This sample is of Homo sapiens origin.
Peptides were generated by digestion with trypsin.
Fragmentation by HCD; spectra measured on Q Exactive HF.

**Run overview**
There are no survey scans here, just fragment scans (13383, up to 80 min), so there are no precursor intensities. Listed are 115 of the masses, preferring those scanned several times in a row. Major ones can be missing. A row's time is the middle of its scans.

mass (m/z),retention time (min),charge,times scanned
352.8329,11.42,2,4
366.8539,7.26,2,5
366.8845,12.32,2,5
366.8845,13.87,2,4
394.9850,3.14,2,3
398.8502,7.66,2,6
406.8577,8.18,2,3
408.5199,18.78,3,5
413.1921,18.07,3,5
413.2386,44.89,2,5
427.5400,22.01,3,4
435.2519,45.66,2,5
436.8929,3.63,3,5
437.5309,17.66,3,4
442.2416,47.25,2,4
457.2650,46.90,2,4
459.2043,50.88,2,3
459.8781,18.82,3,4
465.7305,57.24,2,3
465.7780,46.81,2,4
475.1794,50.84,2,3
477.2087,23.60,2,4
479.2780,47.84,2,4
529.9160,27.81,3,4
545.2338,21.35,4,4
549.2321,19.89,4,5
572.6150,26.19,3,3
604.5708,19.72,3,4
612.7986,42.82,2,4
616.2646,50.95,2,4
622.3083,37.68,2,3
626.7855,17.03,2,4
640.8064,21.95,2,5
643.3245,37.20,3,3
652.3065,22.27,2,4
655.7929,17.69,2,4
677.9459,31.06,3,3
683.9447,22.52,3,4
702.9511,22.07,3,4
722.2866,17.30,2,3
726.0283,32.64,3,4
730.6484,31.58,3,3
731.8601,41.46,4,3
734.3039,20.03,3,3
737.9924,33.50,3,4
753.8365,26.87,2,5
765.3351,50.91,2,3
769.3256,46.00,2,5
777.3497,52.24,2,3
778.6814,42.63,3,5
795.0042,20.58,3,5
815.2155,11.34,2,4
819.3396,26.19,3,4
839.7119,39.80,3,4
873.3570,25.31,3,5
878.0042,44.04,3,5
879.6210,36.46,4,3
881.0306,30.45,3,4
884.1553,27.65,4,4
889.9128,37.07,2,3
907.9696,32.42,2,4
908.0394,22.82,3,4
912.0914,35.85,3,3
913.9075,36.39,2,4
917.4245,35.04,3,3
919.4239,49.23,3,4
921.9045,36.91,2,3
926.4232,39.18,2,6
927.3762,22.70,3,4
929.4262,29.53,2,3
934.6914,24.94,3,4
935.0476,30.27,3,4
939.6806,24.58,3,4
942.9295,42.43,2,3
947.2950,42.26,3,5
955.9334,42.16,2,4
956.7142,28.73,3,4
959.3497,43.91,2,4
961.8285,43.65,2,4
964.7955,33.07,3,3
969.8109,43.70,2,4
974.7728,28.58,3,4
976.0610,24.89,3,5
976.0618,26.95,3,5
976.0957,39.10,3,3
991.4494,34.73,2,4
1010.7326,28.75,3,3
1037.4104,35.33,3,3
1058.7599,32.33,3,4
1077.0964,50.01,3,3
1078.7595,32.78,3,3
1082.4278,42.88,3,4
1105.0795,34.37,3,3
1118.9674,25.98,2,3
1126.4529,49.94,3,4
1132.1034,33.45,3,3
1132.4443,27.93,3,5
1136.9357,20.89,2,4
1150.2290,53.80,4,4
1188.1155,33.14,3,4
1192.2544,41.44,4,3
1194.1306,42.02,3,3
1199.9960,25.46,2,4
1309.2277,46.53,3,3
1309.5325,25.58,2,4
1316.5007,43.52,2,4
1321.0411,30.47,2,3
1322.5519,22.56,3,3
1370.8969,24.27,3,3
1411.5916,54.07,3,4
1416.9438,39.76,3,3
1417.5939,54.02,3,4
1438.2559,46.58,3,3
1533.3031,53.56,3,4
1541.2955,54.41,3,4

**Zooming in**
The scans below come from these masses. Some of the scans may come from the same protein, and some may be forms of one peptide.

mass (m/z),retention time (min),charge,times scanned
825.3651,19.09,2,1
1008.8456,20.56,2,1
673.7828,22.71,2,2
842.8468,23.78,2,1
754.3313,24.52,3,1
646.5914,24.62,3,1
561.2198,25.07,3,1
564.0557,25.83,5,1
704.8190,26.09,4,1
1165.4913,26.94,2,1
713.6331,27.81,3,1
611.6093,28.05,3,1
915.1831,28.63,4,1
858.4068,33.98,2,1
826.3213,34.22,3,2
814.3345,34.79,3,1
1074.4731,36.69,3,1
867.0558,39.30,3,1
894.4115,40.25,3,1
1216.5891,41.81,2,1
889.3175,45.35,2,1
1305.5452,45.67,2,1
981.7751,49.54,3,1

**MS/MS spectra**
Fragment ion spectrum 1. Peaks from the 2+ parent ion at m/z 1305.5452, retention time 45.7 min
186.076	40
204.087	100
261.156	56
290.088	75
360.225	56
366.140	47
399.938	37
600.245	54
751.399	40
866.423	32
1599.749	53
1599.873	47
Fragment matches: 261.156 = y3 +GGK, 360.225 = y4 +V, 751.399 = y7 +YDI, 866.423 = y8 +D, 600.245 = b5-18
Sequence: EC(+57.02)TNILEGDESDS(+79.97)LTDYDIVGGK
Estimated probability: 30%
Other possibilities: EC(+57.02)TNILEGDES(+79.97)DSLTDYDIVGGK [10%]; EC(+57.02)T(+79.97)NILEGDESDSLTDYDIVGGK [10%]; EC(+57.02)TNILEGDESDSLT(+79.97)DYDIVGGK [5%]; something else [45%]
The doubt is over which residue is modified.
Source protein: Dystonin (DST, Q03001), if the peptide is right

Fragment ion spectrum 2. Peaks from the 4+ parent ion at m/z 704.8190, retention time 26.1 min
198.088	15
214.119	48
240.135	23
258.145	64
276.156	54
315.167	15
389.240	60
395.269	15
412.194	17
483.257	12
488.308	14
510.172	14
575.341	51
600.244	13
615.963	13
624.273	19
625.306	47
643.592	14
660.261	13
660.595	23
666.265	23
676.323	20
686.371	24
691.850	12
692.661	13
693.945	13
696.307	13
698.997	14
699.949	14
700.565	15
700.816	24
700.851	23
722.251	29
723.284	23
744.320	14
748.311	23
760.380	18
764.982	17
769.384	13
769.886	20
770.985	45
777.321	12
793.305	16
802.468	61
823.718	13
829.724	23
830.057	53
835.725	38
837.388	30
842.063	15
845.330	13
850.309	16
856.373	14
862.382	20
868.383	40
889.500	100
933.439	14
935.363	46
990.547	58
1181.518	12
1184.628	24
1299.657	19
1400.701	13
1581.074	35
Fragment matches: 276.156 = y2 +EK, 389.240 = y3 +I, 488.308 = y4 +V, 575.341 = y5 +S, 802.468 = y7 +VQ, 889.500 = y8 +S, 990.547 = y9 +T, 1184.628 = y11 +GH, 1299.657 = y12 +D, 1400.701 = y13 +T, 700.851 = y13(2+), 769.384 = y14(2+) +H, 868.383 = y23(3+), 214.119 = b2 +NV, 723.284 = b6, 935.363 = b8 +PD, 845.330 = b15(2+), 258.145 = y2-18, 686.371 = y6-17, 691.850 = y13-18(2+), 760.380 = y14-18(2+), 625.306 = b6-98, 837.388 = b8-98, 1181.518 = b11-98, 700.565 = prec-17(4+), 315.167 = internal-SVQ, 510.172 = internal-GERS(+79.97), 700.816 = prec-17(4+) iso1, 769.886 = y14(2+) iso1
Sequence: NVGERS(+79.97)PDQSEHTDGHTSVQSVIEK
Estimated probability: 99%
Source protein: TNFAIP3-interacting protein 2 (TNIP2, Q8NFZ5)

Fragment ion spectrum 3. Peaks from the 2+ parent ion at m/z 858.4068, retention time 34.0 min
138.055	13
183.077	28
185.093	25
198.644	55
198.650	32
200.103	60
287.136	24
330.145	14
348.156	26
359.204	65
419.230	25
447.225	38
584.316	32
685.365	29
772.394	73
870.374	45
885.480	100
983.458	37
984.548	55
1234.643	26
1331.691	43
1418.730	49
Fragment matches: 359.204 = y3 +PSR, 870.374 = y8, 983.458 = y9 +I, 200.103 = b2 +AQ, 287.136 = b3 +S, 584.316 = y6-98, 685.365 = y7-98, 772.394 = y8-98, 885.480 = y9-98, 984.548 = y10-98, 1234.643 = y12-98, 1331.691 = y13-98, 1418.730 = y14-98, 183.077 = b2-17, 185.093 = internal-SP, 330.145 = internal-PSY-18, 348.156 = internal-PSY, 447.225 = internal-PSYV
Sequence: AQSPSYVISTGVS(+79.97)PSR
Estimated probability: 98%
Source protein: Plakophilin-4 (PKP4, Q99569)

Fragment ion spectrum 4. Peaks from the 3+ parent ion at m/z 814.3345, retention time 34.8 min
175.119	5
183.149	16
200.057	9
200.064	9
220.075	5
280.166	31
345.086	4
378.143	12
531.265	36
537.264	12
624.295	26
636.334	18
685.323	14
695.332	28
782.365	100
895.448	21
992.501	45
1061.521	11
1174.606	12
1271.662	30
Fragment matches: 175.119 = y1 +R, 537.264 = y5, 624.295 = y6 +S, 695.332 = y7 +A, 782.365 = y8 +S, 895.448 = y9 +I, 992.501 = y10 +P, 685.323 = y13(2+) +PLS(+79.97), 1061.521 = y11-98, 531.265 = y11-98(2+), 1174.606 = y12-98, 1271.662 = y13-98, 636.334 = y13-98(2+), 345.086 = b3-18, 220.075 = a2, 378.143 = internal-PLS(+79.97)
Sequence: C(+57.02)SDNSSYEEPLS(+79.97)PISASSSTSR
Estimated probability: 90%
Source protein: Polyhomeotic-like protein 2 (PHC2, Q8IXK0)

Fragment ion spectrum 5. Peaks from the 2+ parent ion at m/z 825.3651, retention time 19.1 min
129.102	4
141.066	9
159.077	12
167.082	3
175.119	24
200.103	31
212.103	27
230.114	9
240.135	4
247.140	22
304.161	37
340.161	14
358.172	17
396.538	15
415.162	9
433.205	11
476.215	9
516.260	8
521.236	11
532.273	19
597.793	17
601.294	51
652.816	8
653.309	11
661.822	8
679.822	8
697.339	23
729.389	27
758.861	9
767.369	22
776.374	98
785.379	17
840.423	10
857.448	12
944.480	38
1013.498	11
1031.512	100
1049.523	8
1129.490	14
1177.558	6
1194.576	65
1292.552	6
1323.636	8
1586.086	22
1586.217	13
Fragment matches: 175.119 = y1 +R, 304.161 = y2 +E, 433.205 = y3 +E, 532.273 = y4 +V, 1129.490 = y9, 1292.552 = y10 +Y, 159.077 = b2 +GT, 230.114 = b3 +A, 358.172 = b4 +Q, 521.236 = b5 +Y, 601.294 = y5-98, 729.389 = y6-98, 857.448 = y7-98, 944.480 = y8-98, 1031.512 = y9-98, 516.260 = y9-98(2+), 1194.576 = y10-98, 597.793 = y10-98(2+), 661.822 = y11-98(2+), 697.339 = y12-98(2+), 141.066 = b2-18, 212.103 = b3-18, 340.161 = b4-18, 776.374 = prec-98(2+), 200.103 = internal-AQ
Sequence: GTAQYSSQKS(+79.97)VEER
Estimated probability: 99%
Source protein: Plakophilin-2 (PKP2, Q99959)

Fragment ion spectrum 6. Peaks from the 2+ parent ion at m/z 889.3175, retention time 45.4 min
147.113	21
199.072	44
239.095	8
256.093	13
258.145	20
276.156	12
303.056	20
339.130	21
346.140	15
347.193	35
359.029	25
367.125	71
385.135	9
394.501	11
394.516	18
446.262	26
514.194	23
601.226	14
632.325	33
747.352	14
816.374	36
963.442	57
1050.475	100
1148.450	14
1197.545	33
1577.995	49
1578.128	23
Fragment matches: 147.113 = y1 +K, 276.156 = y2 +E, 347.193 = y3 +A, 446.262 = y4 +V, 632.325 = y6 +GE, 747.352 = y7 +D, 1148.450 = y10 +SFS(+79.97), 258.145 = y2-18, 816.374 = y8-98, 963.442 = y9-98, 1050.475 = y10-98, 1197.545 = y11-98, 256.093 = b3-98, 385.135 = b4-98
Sequence: EGS(+79.97)EFSFS(+79.97)DGEVAEK
Estimated probability: 99%
Source protein: Serine/threonine-protein kinase RIO2 (RIOK2, Q9BVS4)

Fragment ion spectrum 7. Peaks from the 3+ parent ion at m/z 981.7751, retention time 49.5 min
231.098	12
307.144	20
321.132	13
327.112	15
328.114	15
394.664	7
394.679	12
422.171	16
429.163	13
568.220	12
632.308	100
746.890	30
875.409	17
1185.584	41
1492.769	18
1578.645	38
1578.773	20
Fragment matches: 307.144 = y2 +C(+57.02)K, 422.171 = y3 +D, 632.308 = y5 +PL, 1185.584 = y10, 1492.769 = y13 +PPL, 746.890 = y13(2+), 231.098 = b2 +TE, 429.163 = b4-18, 328.114 = internal-PDD
Sequence: TEESEPLPSC(+57.02)PGS(+79.97)PPLPDDLLPLDC(+57.02)K
Estimated probability: 25%
Other possibilities: TEES(+79.97)EPLPSC(+57.02)PGSPPLPDDLLPLDC(+57.02)K [20%]; TEESEPLPS(+79.97)C(+57.02)PGSPPLPDDLLPLDC(+57.02)K [10%]; something else [45%]
The doubt is over which residue is modified.
Source protein: STAGA complex 65 subunit gamma (SUPT7L, O94864), if the peptide is right

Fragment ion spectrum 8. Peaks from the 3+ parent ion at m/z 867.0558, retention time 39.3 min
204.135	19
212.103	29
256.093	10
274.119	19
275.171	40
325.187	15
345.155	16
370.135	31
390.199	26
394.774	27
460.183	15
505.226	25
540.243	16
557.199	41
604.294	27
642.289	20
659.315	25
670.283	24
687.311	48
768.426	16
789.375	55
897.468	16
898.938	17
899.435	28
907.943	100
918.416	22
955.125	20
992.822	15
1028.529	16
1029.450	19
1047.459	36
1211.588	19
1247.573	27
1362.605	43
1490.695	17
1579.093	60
Fragment matches: 204.135 = y2 +GK, 275.171 = y3 +A, 390.199 = y4 +D, 505.226 = y5 +D, 604.294 = y6 +V, 789.375 = y8 +GQ, 918.416 = y9 +E, 1047.459 = y10 +E, 1247.573 = y12 +SL, 1362.605 = y13 +D, 1490.695 = y14 +K, 907.943 = y17(2+) +PNL, 1029.450 = y10-18, 898.938 = y17-18(2+), 899.435 = y17-17(2+), 274.119 = b3-98, 345.155 = b4-98, 460.183 = b5-98, 687.311 = b7-98, 212.103 = internal-PN, 325.187 = internal-NIP
Sequence: FGS(+79.97)ADNIPNLKDSLEEGQVDDAGK
Estimated probability: 99%
Source protein: Transmembrane and coiled-coil domains protein 1 (TMCC1, O94876)

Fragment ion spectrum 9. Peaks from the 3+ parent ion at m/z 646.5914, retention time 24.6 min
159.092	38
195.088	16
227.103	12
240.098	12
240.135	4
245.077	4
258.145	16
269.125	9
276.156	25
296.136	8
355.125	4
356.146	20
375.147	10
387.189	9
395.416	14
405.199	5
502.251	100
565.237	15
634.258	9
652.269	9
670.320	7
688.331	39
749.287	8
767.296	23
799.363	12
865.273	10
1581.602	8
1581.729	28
Fragment matches: 276.156 = y2 +EK, 405.199 = y3 +E, 502.251 = y4 +P, 688.331 = y5 +W, 195.088 = b2 +GH, 296.136 = b3 +T, 865.273 = b8, 258.145 = y2-18, 387.189 = y3-18, 670.320 = y5-18, 799.363 = y6-17, 565.237 = b6-98, 652.269 = b7-98, 227.103 = internal-PE, 245.077 = internal-DE, 356.146 = internal-PEE, 159.092 = immonium W
Sequence: GHTAS(+79.97)ESDEQQWPEEK
Estimated probability: 75%
Other possibilities: GHTASES(+79.97)DEQQWPEEK [20%]
The doubt is over which residue is modified.
Source protein: Sister chromatid cohesion protein PDS5 homolog B (PDS5B, Q9NTI5)

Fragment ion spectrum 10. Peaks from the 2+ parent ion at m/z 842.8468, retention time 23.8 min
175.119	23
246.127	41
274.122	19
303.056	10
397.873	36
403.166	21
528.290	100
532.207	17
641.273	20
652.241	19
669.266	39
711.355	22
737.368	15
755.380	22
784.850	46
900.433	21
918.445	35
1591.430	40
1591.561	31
Fragment matches: 175.119 = y1 +R, 528.290 = y5, 274.122 = b2 +C(+57.02)L, 403.166 = b3 +E, 532.207 = b4 +E, 669.266 = b5 +H, 755.380 = y8-98, 918.445 = y9-98, 246.127 = a2, 641.273 = a5
Sequence: C(+57.02)LEEHYGTS(+79.97)PGQAR
Estimated probability: 90%
Other possibilities: C(+57.02)LEEHYGT(+79.97)SPGQAR [5%]
The doubt is over which residue is modified.
Source protein: Breast cancer anti-estrogen resistance protein 3 (BCAR3, O75815)

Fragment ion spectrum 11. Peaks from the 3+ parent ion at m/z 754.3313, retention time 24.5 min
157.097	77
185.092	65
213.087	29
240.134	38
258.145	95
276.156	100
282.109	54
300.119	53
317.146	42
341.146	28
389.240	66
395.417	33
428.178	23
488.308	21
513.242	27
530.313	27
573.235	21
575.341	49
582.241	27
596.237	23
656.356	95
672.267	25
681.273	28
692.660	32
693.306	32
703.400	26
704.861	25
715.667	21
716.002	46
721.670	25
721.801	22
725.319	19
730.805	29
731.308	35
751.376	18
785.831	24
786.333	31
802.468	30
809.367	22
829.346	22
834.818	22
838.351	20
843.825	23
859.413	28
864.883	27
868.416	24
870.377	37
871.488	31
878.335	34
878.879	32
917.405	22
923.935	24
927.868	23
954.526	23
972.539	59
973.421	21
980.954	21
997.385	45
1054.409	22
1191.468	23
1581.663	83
Relative to scan 2, this peptide measures about 555.27 Da lighter. Recurring here: that scan's y2, y3, y4, y5 and y7.
Fragment matches: 276.156 = y2 +EK, 389.240 = y3 +I, 488.308 = y4 +V, 575.341 = y5 +S, 703.400 = y6 +Q, 802.468 = y7 +V, 809.367 = y14(2+), 917.405 = y16(2+) +SE, 725.319 = y19(3+) +PDQ, 185.092 = b2 +SP, 300.119 = b3 +D, 428.178 = b4 +Q, 997.385 = b9, 1054.409 = b10 +G, 1191.468 = b11 +H, 596.237 = b11(2+), 843.825 = b15(2+), 258.145 = y2-18, 871.488 = y8-98, 972.539 = y9-98, 864.883 = y15-18(2+), 868.416 = y16-98(2+), 282.109 = b3-18, 681.273 = b13-98(2+), 730.805 = b14-98(2+), 834.818 = b15-18(2+), 838.351 = b16-98(2+), 878.335 = b16-18(2+), 927.868 = b17-18(2+), 157.097 = a2, 721.670 = prec-98(3+), 213.087 = internal-PD, 341.146 = internal-PDQ, 731.308 = b14-98(2+) iso1
Sequence: SPDQSEHTDGHTS(+79.97)VQSVIEK
Estimated probability: 95%
Source protein: TNFAIP3-interacting protein 2 (TNIP2, Q8NFZ5)

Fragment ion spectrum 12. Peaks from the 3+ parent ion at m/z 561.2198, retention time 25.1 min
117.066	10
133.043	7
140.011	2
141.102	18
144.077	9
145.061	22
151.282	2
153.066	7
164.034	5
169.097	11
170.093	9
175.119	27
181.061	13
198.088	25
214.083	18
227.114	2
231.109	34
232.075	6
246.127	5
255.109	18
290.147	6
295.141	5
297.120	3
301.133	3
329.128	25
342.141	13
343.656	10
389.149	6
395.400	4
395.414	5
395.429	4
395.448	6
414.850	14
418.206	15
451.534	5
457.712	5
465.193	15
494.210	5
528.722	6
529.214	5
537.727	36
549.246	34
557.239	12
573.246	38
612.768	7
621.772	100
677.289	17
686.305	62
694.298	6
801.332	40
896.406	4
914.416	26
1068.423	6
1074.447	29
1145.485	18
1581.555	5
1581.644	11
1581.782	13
Fragment matches: 175.119 = y1 +R, 290.147 = y2 +D, 418.206 = y3 +Q, 549.246 = y4 +M, 686.305 = y5 +H, 343.656 = y5(2+), 801.332 = y6 +D, 914.416 = y7 +L, 457.712 = y7(2+), 1074.447 = y8 +C(+57.02), 537.727 = y8(2+), 1145.485 = y9 +A, 573.246 = y9(2+), 621.772 = y10(2+) +P, 145.061 = b2 +SG, 896.406 = y7-18, 528.722 = y8-18(2+), 529.214 = y8-17(2+), 612.768 = y10-18(2+), 677.289 = y11-17(2+), 214.083 = b3-98, 342.141 = b4-98, 117.066 = a2, 141.102 = internal-PA-28, 169.097 = internal-PA, 232.075 = internal-AC(+57.02), 329.128 = internal-PAC(+57.02), 389.149 = internal-C(+57.02)LD, 557.239 = internal-PAC(+57.02)LD, 694.298 = internal-PAC(+57.02)LDH, 133.043 = immonium C(cam)
Sequence: SGS(+79.97)QPAC(+57.02)LDHMQDR
Estimated probability: 95%
Other possibilities: S(+79.97)GSQPAC(+57.02)LDHMQDR [5%]
The doubt is over which residue is modified.
Source protein: Breast cancer anti-estrogen resistance protein 3 (BCAR3, O75815)

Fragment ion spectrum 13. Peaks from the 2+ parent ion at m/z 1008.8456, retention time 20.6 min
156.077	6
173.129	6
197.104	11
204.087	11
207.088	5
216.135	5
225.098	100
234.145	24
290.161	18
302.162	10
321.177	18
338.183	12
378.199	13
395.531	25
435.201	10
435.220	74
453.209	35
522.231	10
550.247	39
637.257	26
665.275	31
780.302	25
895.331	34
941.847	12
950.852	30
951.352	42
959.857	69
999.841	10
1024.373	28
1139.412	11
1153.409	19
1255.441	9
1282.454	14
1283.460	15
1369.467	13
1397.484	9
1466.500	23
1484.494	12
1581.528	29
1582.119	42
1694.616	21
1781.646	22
Fragment matches: 234.145 = y2 +SK, 321.177 = y3 +S, 378.199 = y4 +G, 435.220 = y5 +G, 550.247 = y6 +D, 665.275 = y7 +D, 780.302 = y8 +D, 895.331 = y9 +D, 1024.373 = y10 +E, 1153.409 = y11 +E, 1282.454 = y12 +E, 1397.484 = y13 +D, 225.098 = b2 +HS, 338.183 = b3 +L, 453.209 = b4 +D, 216.135 = y2-18, 1466.500 = y14-98, 1581.528 = y15-98, 1694.616 = y16-98, 1781.646 = y17-98, 207.088 = b2-18, 435.201 = b4-18, 522.231 = b5-98, 637.257 = b6-98, 1139.412 = b10-98, 1369.467 = b12-98, 1484.494 = b13-98, 197.104 = a2, 959.857 = prec-98(2+), 999.841 = prec-18(2+), 1283.460 = y12 iso1
Sequence: HSLDS(+79.97)DEEEDDDDGGSSK
Estimated probability: 99%
Source protein: CD2 antigen cytoplasmic tail-binding protein 2 (CD2BP2, O95400)

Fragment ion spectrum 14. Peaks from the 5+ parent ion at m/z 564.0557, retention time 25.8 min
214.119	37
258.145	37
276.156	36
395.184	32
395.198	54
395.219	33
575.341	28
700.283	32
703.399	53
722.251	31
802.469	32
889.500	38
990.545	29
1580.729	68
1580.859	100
Same neutral mass as scan 2, in a different charge state and at about the same time. Shared peaks include that scan's b2, y2, y5, y7, y8 and y9.
Fragment matches: 276.156 = y2 +EK, 575.341 = y5 +SVI, 703.399 = y6 +Q, 802.469 = y7 +V, 889.500 = y8 +S, 990.545 = y9 +T, 214.119 = b2 +NV, 258.145 = y2-18
Sequence: NVGERS(+79.97)PDQSEHTDGHTSVQSVIEK
Estimated probability: 70%
Other possibilities: NVGERSPDQS(+79.97)EHTDGHTSVQSVIEK [15%]; NVGERSPDQSEHT(+79.97)DGHTSVQSVIEK [5%]
The doubt is over which residue is modified.
Source protein: TNFAIP3-interacting protein 2 (TNIP2, Q8NFZ5)

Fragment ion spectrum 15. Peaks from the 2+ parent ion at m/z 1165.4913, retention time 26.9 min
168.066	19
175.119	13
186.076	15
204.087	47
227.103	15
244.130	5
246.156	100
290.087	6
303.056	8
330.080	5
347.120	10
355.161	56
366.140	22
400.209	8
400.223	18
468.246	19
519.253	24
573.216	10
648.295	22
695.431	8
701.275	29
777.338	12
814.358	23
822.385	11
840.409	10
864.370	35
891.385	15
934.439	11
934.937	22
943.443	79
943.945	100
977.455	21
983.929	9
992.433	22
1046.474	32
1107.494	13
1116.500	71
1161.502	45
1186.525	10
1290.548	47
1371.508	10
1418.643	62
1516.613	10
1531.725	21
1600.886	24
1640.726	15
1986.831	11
Fragment matches: 175.119 = y1 +R, 246.156 = y2 +A, 519.253 = y5 +SAD, 648.295 = y6 +E, 777.338 = y7 +E, 864.370 = y8 +S, 977.455 = y9 +L, 1516.613 = y13, 992.433 = y17(2+), 347.120 = b4, 573.216 = b6 +PE, 701.275 = b7 +Q, 814.358 = b8 +I, 1186.525 = b11 +KED, 1046.474 = y10-98, 1161.502 = y11-98, 1290.548 = y12-98, 1371.508 = y12-17, 1418.643 = y13-98, 1531.725 = y14-98, 943.443 = y17-98(2+), 1986.831 = b19-98, 1116.500 = prec-98(2+), 227.103 = internal-PE, 355.161 = internal-PEQ, 468.246 = internal-PEQI, 943.945 = y17-98(2+) iso1
Sequence: SSGDPEQIKEDS(+79.97)LSEESADAR
Estimated probability: 99%
Source protein: Serine/threonine-protein kinase RIO2 (RIOK2, Q9BVS4)

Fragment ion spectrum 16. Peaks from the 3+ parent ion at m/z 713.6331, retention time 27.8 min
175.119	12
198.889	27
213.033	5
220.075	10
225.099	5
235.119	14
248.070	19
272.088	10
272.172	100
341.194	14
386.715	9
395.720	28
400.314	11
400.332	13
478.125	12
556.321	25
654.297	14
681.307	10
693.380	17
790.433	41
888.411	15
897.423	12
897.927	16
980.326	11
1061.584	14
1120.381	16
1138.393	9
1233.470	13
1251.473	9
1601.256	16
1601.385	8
Fragment matches: 175.119 = y1 +R, 272.172 = y2 +P, 654.297 = y5 +SKS(+79.97), 888.411 = y7 +PH, 248.070 = b2 +SC(+57.02), 478.125 = b4 +DD, 980.326 = b8, 1138.393 = b10 +GT, 1251.473 = b11 +L, 341.194 = y3-98, 556.321 = y5-98, 693.380 = y6-98, 790.433 = y7-98, 395.720 = y7-98(2+), 1061.584 = y10-98, 897.423 = y16-98(2+), 1120.381 = b10-18, 1233.470 = b11-18, 220.075 = a2, 225.099 = internal-SH, 235.119 = internal-PH, 897.927 = y16-98(2+) iso1
Sequence: SC(+57.02)DDFSHMGTLPHSKS(+79.97)PR
Estimated probability: 99%
Source protein: Breast cancer anti-estrogen resistance protein 3 (BCAR3, O75815)

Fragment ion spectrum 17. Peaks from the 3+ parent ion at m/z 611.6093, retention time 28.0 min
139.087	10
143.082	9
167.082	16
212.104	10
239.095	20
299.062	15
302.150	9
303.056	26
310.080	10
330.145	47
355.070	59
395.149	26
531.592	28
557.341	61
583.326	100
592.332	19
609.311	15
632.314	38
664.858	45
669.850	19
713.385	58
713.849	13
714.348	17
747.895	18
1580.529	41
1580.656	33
Fragment matches: 557.341 = y5, 632.314 = y11(2+), 713.849 = y12(2+) +Y, 143.082 = b2 +AA, 310.080 = b3 +S(+79.97), 583.326 = y11-98(2+), 664.858 = y12-98(2+), 713.385 = y13-98(2+), 212.104 = b3-98, 714.348 = y12(2+) iso1
Sequence: AAS(+79.97)PYSQRPAS(+79.97)PTAIR
Estimated probability: 85%
Other possibilities: something else [15%]
Source protein: Plakophilin-4 (PKP4, Q99569)

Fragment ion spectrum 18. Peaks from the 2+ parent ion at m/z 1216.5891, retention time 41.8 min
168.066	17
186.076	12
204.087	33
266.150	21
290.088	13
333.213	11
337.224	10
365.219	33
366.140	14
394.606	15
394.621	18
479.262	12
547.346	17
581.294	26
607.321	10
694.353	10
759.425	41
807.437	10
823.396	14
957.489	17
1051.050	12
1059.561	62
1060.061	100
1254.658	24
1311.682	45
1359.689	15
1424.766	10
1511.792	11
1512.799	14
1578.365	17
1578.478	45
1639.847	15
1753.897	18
Fragment matches: 333.213 = y3 +SVK, 547.346 = y5 +LT, 759.425 = y7 +PD, 581.294 = b6, 823.396 = b9 +NGA, 957.489 = y9-98, 1254.658 = y12-98, 1311.682 = y13-98, 1424.766 = y14-98, 1511.792 = y15-98, 1639.847 = y17-98, 1753.897 = y18-98, 1059.561 = y22-98(2+), 1359.689 = b15-18, 266.150 = internal-PPA, 365.219 = internal-PPAV, 479.262 = internal-PPAVN, 1060.061 = y22-98(2+) iso1, 1512.799 = y15-98 iso1
Sequence: TDPPAVNGASLGPSIS(+79.97)EPDLTSVK
Estimated probability: 80%
Other possibilities: TDPPAVNGASLGPS(+79.97)ISEPDLTSVK [10%]
The doubt is over which residue is modified.
Source protein: Tyrosine-protein phosphatase non-receptor type 14 (PTPN14, Q15678)

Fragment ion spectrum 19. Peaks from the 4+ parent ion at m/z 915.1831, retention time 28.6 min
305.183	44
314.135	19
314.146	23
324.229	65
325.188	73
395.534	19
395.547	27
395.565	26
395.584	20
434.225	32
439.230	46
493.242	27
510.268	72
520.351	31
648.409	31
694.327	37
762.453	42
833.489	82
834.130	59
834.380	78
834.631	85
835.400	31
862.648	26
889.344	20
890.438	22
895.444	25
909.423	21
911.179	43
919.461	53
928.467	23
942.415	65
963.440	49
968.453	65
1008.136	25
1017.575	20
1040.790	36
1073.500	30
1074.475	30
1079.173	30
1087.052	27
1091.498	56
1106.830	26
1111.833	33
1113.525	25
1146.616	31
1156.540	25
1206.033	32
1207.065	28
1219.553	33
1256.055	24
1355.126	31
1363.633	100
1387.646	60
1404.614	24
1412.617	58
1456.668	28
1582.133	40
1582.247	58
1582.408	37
Fragment matches: 305.183 = y3 +ASK, 434.225 = y4 +E, 963.440 = y9, 1091.498 = y10 +Q, 1219.553 = y11 +Q, 1387.646 = y13 +PA, 694.327 = y13(2+), 968.453 = y17(2+), 1256.055 = y22(2+), 1412.617 = y25(2+) +PSE, 1111.833 = y30(3+), 834.130 = y30(4+), 324.229 = b3 +LPL, 520.351 = b5 +PV, 648.409 = b6 +Q, 762.453 = b7 +N, 833.489 = b8 +A, 1017.575 = b10 +PS, 1146.616 = b11 +E, 1074.475 = y10-17, 1456.668 = y14-98, 919.461 = y17-98(2+), 1156.540 = y21-98(2+), 1207.065 = y22-98(2+), 1363.633 = y25-98(2+), 890.438 = prec-98(4+), 314.135 = internal-PSE, 314.146 = internal-QNA, 325.188 = internal-PVQ, 439.230 = internal-PVQN, 510.268 = internal-PVQNA, 834.380 = y30(4+) iso1, 834.631 = y30(4+) iso2
Sequence: LPLPVQNAPSETSEEEPKRS(+79.97)PAQQESNQAEASK at M+1
Estimated probability: 98%
Source protein: Forkhead box protein M1 (FOXM1, Q08050)

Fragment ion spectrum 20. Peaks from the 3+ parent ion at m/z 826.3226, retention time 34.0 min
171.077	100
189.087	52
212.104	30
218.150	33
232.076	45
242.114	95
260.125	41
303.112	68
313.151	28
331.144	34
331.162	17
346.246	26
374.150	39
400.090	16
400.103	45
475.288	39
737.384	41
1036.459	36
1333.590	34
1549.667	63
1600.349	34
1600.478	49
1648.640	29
Fragment matches: 218.150 = y2 +AK, 346.246 = y3 +K, 475.288 = y4 +E, 737.384 = y6 +FD, 189.087 = b2 +TS, 260.125 = b3 +A, 331.162 = b4 +A, 1036.459 = y9-98, 171.077 = b2-18, 242.114 = b3-18, 313.151 = b4-18, 232.076 = internal-AC(+57.02), 303.112 = internal-AAC(+57.02), 331.144 = internal-C(+57.02)AV, 374.150 = internal-AAAC(+57.02)
Sequence: TSAAAC(+57.02)AVTDLS(+79.97)DDS(+79.97)DFDEKAK
Estimated probability: 50%
Other possibilities: TSAAAC(+57.02)AVT(+79.97)DLSDDS(+79.97)DFDEKAK [30%]; something else [20%]
The doubt is over which residue is modified.
Source protein: Something about silencing protein 10 (UTP3, Q9NQZ2)

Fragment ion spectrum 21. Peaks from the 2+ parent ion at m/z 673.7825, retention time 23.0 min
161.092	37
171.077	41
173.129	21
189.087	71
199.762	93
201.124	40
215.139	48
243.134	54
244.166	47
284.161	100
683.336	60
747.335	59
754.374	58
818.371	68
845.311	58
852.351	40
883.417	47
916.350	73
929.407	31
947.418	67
Fragment matches: 244.166 = y2 +PK, 845.311 = y7, 916.350 = y8 +A, 189.087 = b2 +TS, 747.335 = y7-98, 818.371 = y8-98, 852.351 = y8-64, 947.418 = y9-98, 171.077 = b2-18, 284.161 = b3-18, 161.092 = a2, 173.129 = internal-SL-28, 201.124 = internal-SL, 215.139 = internal-LE-28, 243.134 = internal-LE
Sequence: TSLEASM(+15.99)EAS(+79.97)PK
Estimated probability: 90%
Source protein: MAP7 domain-containing protein 3 (MAP7D3, Q8IWC1)

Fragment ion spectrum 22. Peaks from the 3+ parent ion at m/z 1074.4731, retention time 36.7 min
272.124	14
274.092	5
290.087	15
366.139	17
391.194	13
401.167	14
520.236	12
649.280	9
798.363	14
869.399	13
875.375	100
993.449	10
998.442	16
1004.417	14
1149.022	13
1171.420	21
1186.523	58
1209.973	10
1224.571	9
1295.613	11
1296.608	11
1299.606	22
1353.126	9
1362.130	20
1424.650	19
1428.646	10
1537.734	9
Fragment matches: 391.194 = y3 +SER, 520.236 = y4 +E, 649.280 = y5 +E, 875.375 = y7 +PE, 1004.417 = y8 +E, 1171.420 = y9 +S(+79.97), 272.124 = b3 +EAA, 401.167 = b4 +E, 1296.608 = b12, 1424.650 = b13 +Q, 1186.523 = y10-98, 1299.606 = y11-98, 1428.646 = y12-98, 1149.022 = y20-98(2+), 1362.130 = y24-98(2+)
Sequence: EAAEPLSEPKEDQEAAELLS(+79.97)EPEEESER
Estimated probability: 99%
Source protein: E3 ubiquitin-protein ligase RNF213 (RNF213, Q63HN8)

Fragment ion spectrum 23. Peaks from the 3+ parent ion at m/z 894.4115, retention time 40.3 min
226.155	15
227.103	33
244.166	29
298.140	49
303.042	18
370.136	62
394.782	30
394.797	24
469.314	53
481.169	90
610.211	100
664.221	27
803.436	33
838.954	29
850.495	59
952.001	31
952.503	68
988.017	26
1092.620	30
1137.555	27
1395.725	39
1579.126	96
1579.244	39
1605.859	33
Fragment matches: 244.166 = y2 +PK, 469.314 = y4 +PK, 850.495 = y7 +PFH, 1092.620 = y9 +LE, 1395.725 = y12 +SSE, 1605.859 = y14 +PL, 803.436 = y14(2+), 838.954 = y15(2+) +A, 952.001 = y17(2+) +PE, 226.155 = y2-18, 481.169 = b5-98, 610.211 = b6-98, 227.103 = internal-PE, 298.140 = internal-EAP, 952.503 = y17(2+) iso1
Sequence: (-17.03)-QDGS(+79.97)QEAPEAPLSSELEPFHPKPK
Estimated probability: 90%
Source protein: Mediator of DNA damage checkpoint protein 1 (MDC1, Q14676)

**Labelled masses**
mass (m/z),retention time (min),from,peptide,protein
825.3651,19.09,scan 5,GTAQYSSQKS(+79.97)VEER,PKP2
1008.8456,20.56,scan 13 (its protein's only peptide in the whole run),HSLDS(+79.97)DEEEDDDDGGSSK,CD2BP2 (rests on one peptide)
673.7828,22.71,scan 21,TSLEASM(+15.99)EAS(+79.97)PK,MAP7D3
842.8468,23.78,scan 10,C(+57.02)LEEHYGTS(+79.97)PGQAR (site uncertain),BCAR3
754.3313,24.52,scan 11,SPDQSEHTDGHTS(+79.97)VQSVIEK,TNIP2
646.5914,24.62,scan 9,GHTAS(+79.97)ESDEQQWPEEK (site uncertain),PDS5B
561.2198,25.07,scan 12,SGS(+79.97)QPAC(+57.02)LDHMQDR (site uncertain),BCAR3
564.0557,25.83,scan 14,NVGERS(+79.97)PDQSEHTDGHTSVQSVIEK (site uncertain),TNIP2
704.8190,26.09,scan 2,NVGERS(+79.97)PDQSEHTDGHTSVQSVIEK,TNIP2
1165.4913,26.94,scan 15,SSGDPEQIKEDS(+79.97)LSEESADAR,RIOK2
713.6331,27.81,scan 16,SC(+57.02)DDFSHMGTLPHSKS(+79.97)PR,BCAR3
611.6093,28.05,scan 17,AAS(+79.97)PYSQRPAS(+79.97)PTAIR,PKP4
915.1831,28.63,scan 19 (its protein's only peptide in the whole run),LPLPVQNAPSETSEEEPKRS(+79.97)PAQQESNQAEASK at M+1,FOXM1 (rests on one peptide)
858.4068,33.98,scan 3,AQSPSYVISTGVS(+79.97)PSR,PKP4
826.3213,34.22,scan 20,TSAAAC(+57.02)AVTDLS(+79.97)DDS(+79.97)DFDEKAK (site uncertain),UTP3
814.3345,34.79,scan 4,C(+57.02)SDNSSYEEPLS(+79.97)PISASSSTSR,PHC2
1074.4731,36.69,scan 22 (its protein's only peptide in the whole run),EAAEPLSEPKEDQEAAELLS(+79.97)EPEEESER,RNF213 (rests on one peptide)
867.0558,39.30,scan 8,FGS(+79.97)ADNIPNLKDSLEEGQVDDAGK,TMCC1
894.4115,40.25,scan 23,(-17.03)-QDGS(+79.97)QEAPEAPLSSELEPFHPKPK,MDC1
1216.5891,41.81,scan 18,TDPPAVNGASLGPSIS(+79.97)EPDLTSVK (site uncertain),PTPN14
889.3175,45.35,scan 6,EGS(+79.97)EFSFS(+79.97)DGEVAEK,RIOK2
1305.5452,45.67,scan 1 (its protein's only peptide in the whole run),EC(+57.02)TNILEGDESDS(+79.97)LTDYDIVGGK (only a guess),"DST, if the peptide is right (rests on one peptide)"
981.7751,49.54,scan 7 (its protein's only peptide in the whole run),TEESEPLPSC(+57.02)PGS(+79.97)PPLPDDLLPLDC(+57.02)K (only a guess),"SUPT7L, if the peptide is right (rests on one peptide)"

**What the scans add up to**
- Scans 2, 11 and 14: 2 peptides of TNFAIP3-interacting protein 2 (TNIP2, Q8NFZ5). These scans cover residues 181-205 of its 429 residues.
- Scans 3 and 17: 2 peptides of Plakophilin-4 (PKP4, Q99569). These scans cover residues 219-234 and 271-286 of its 1192 residues.
- Scans 6 and 15: 2 peptides of Serine/threonine-protein kinase RIO2 (RIOK2, Q9BVS4). These scans cover residues 330-344 and 369-389 of its 552 residues.
- Scans 10, 12 and 16: 3 peptides of Breast cancer anti-estrogen resistance protein 3 (BCAR3, O75815). These scans cover residues 63-80, 261-274 and 315-328 of its 825 residues.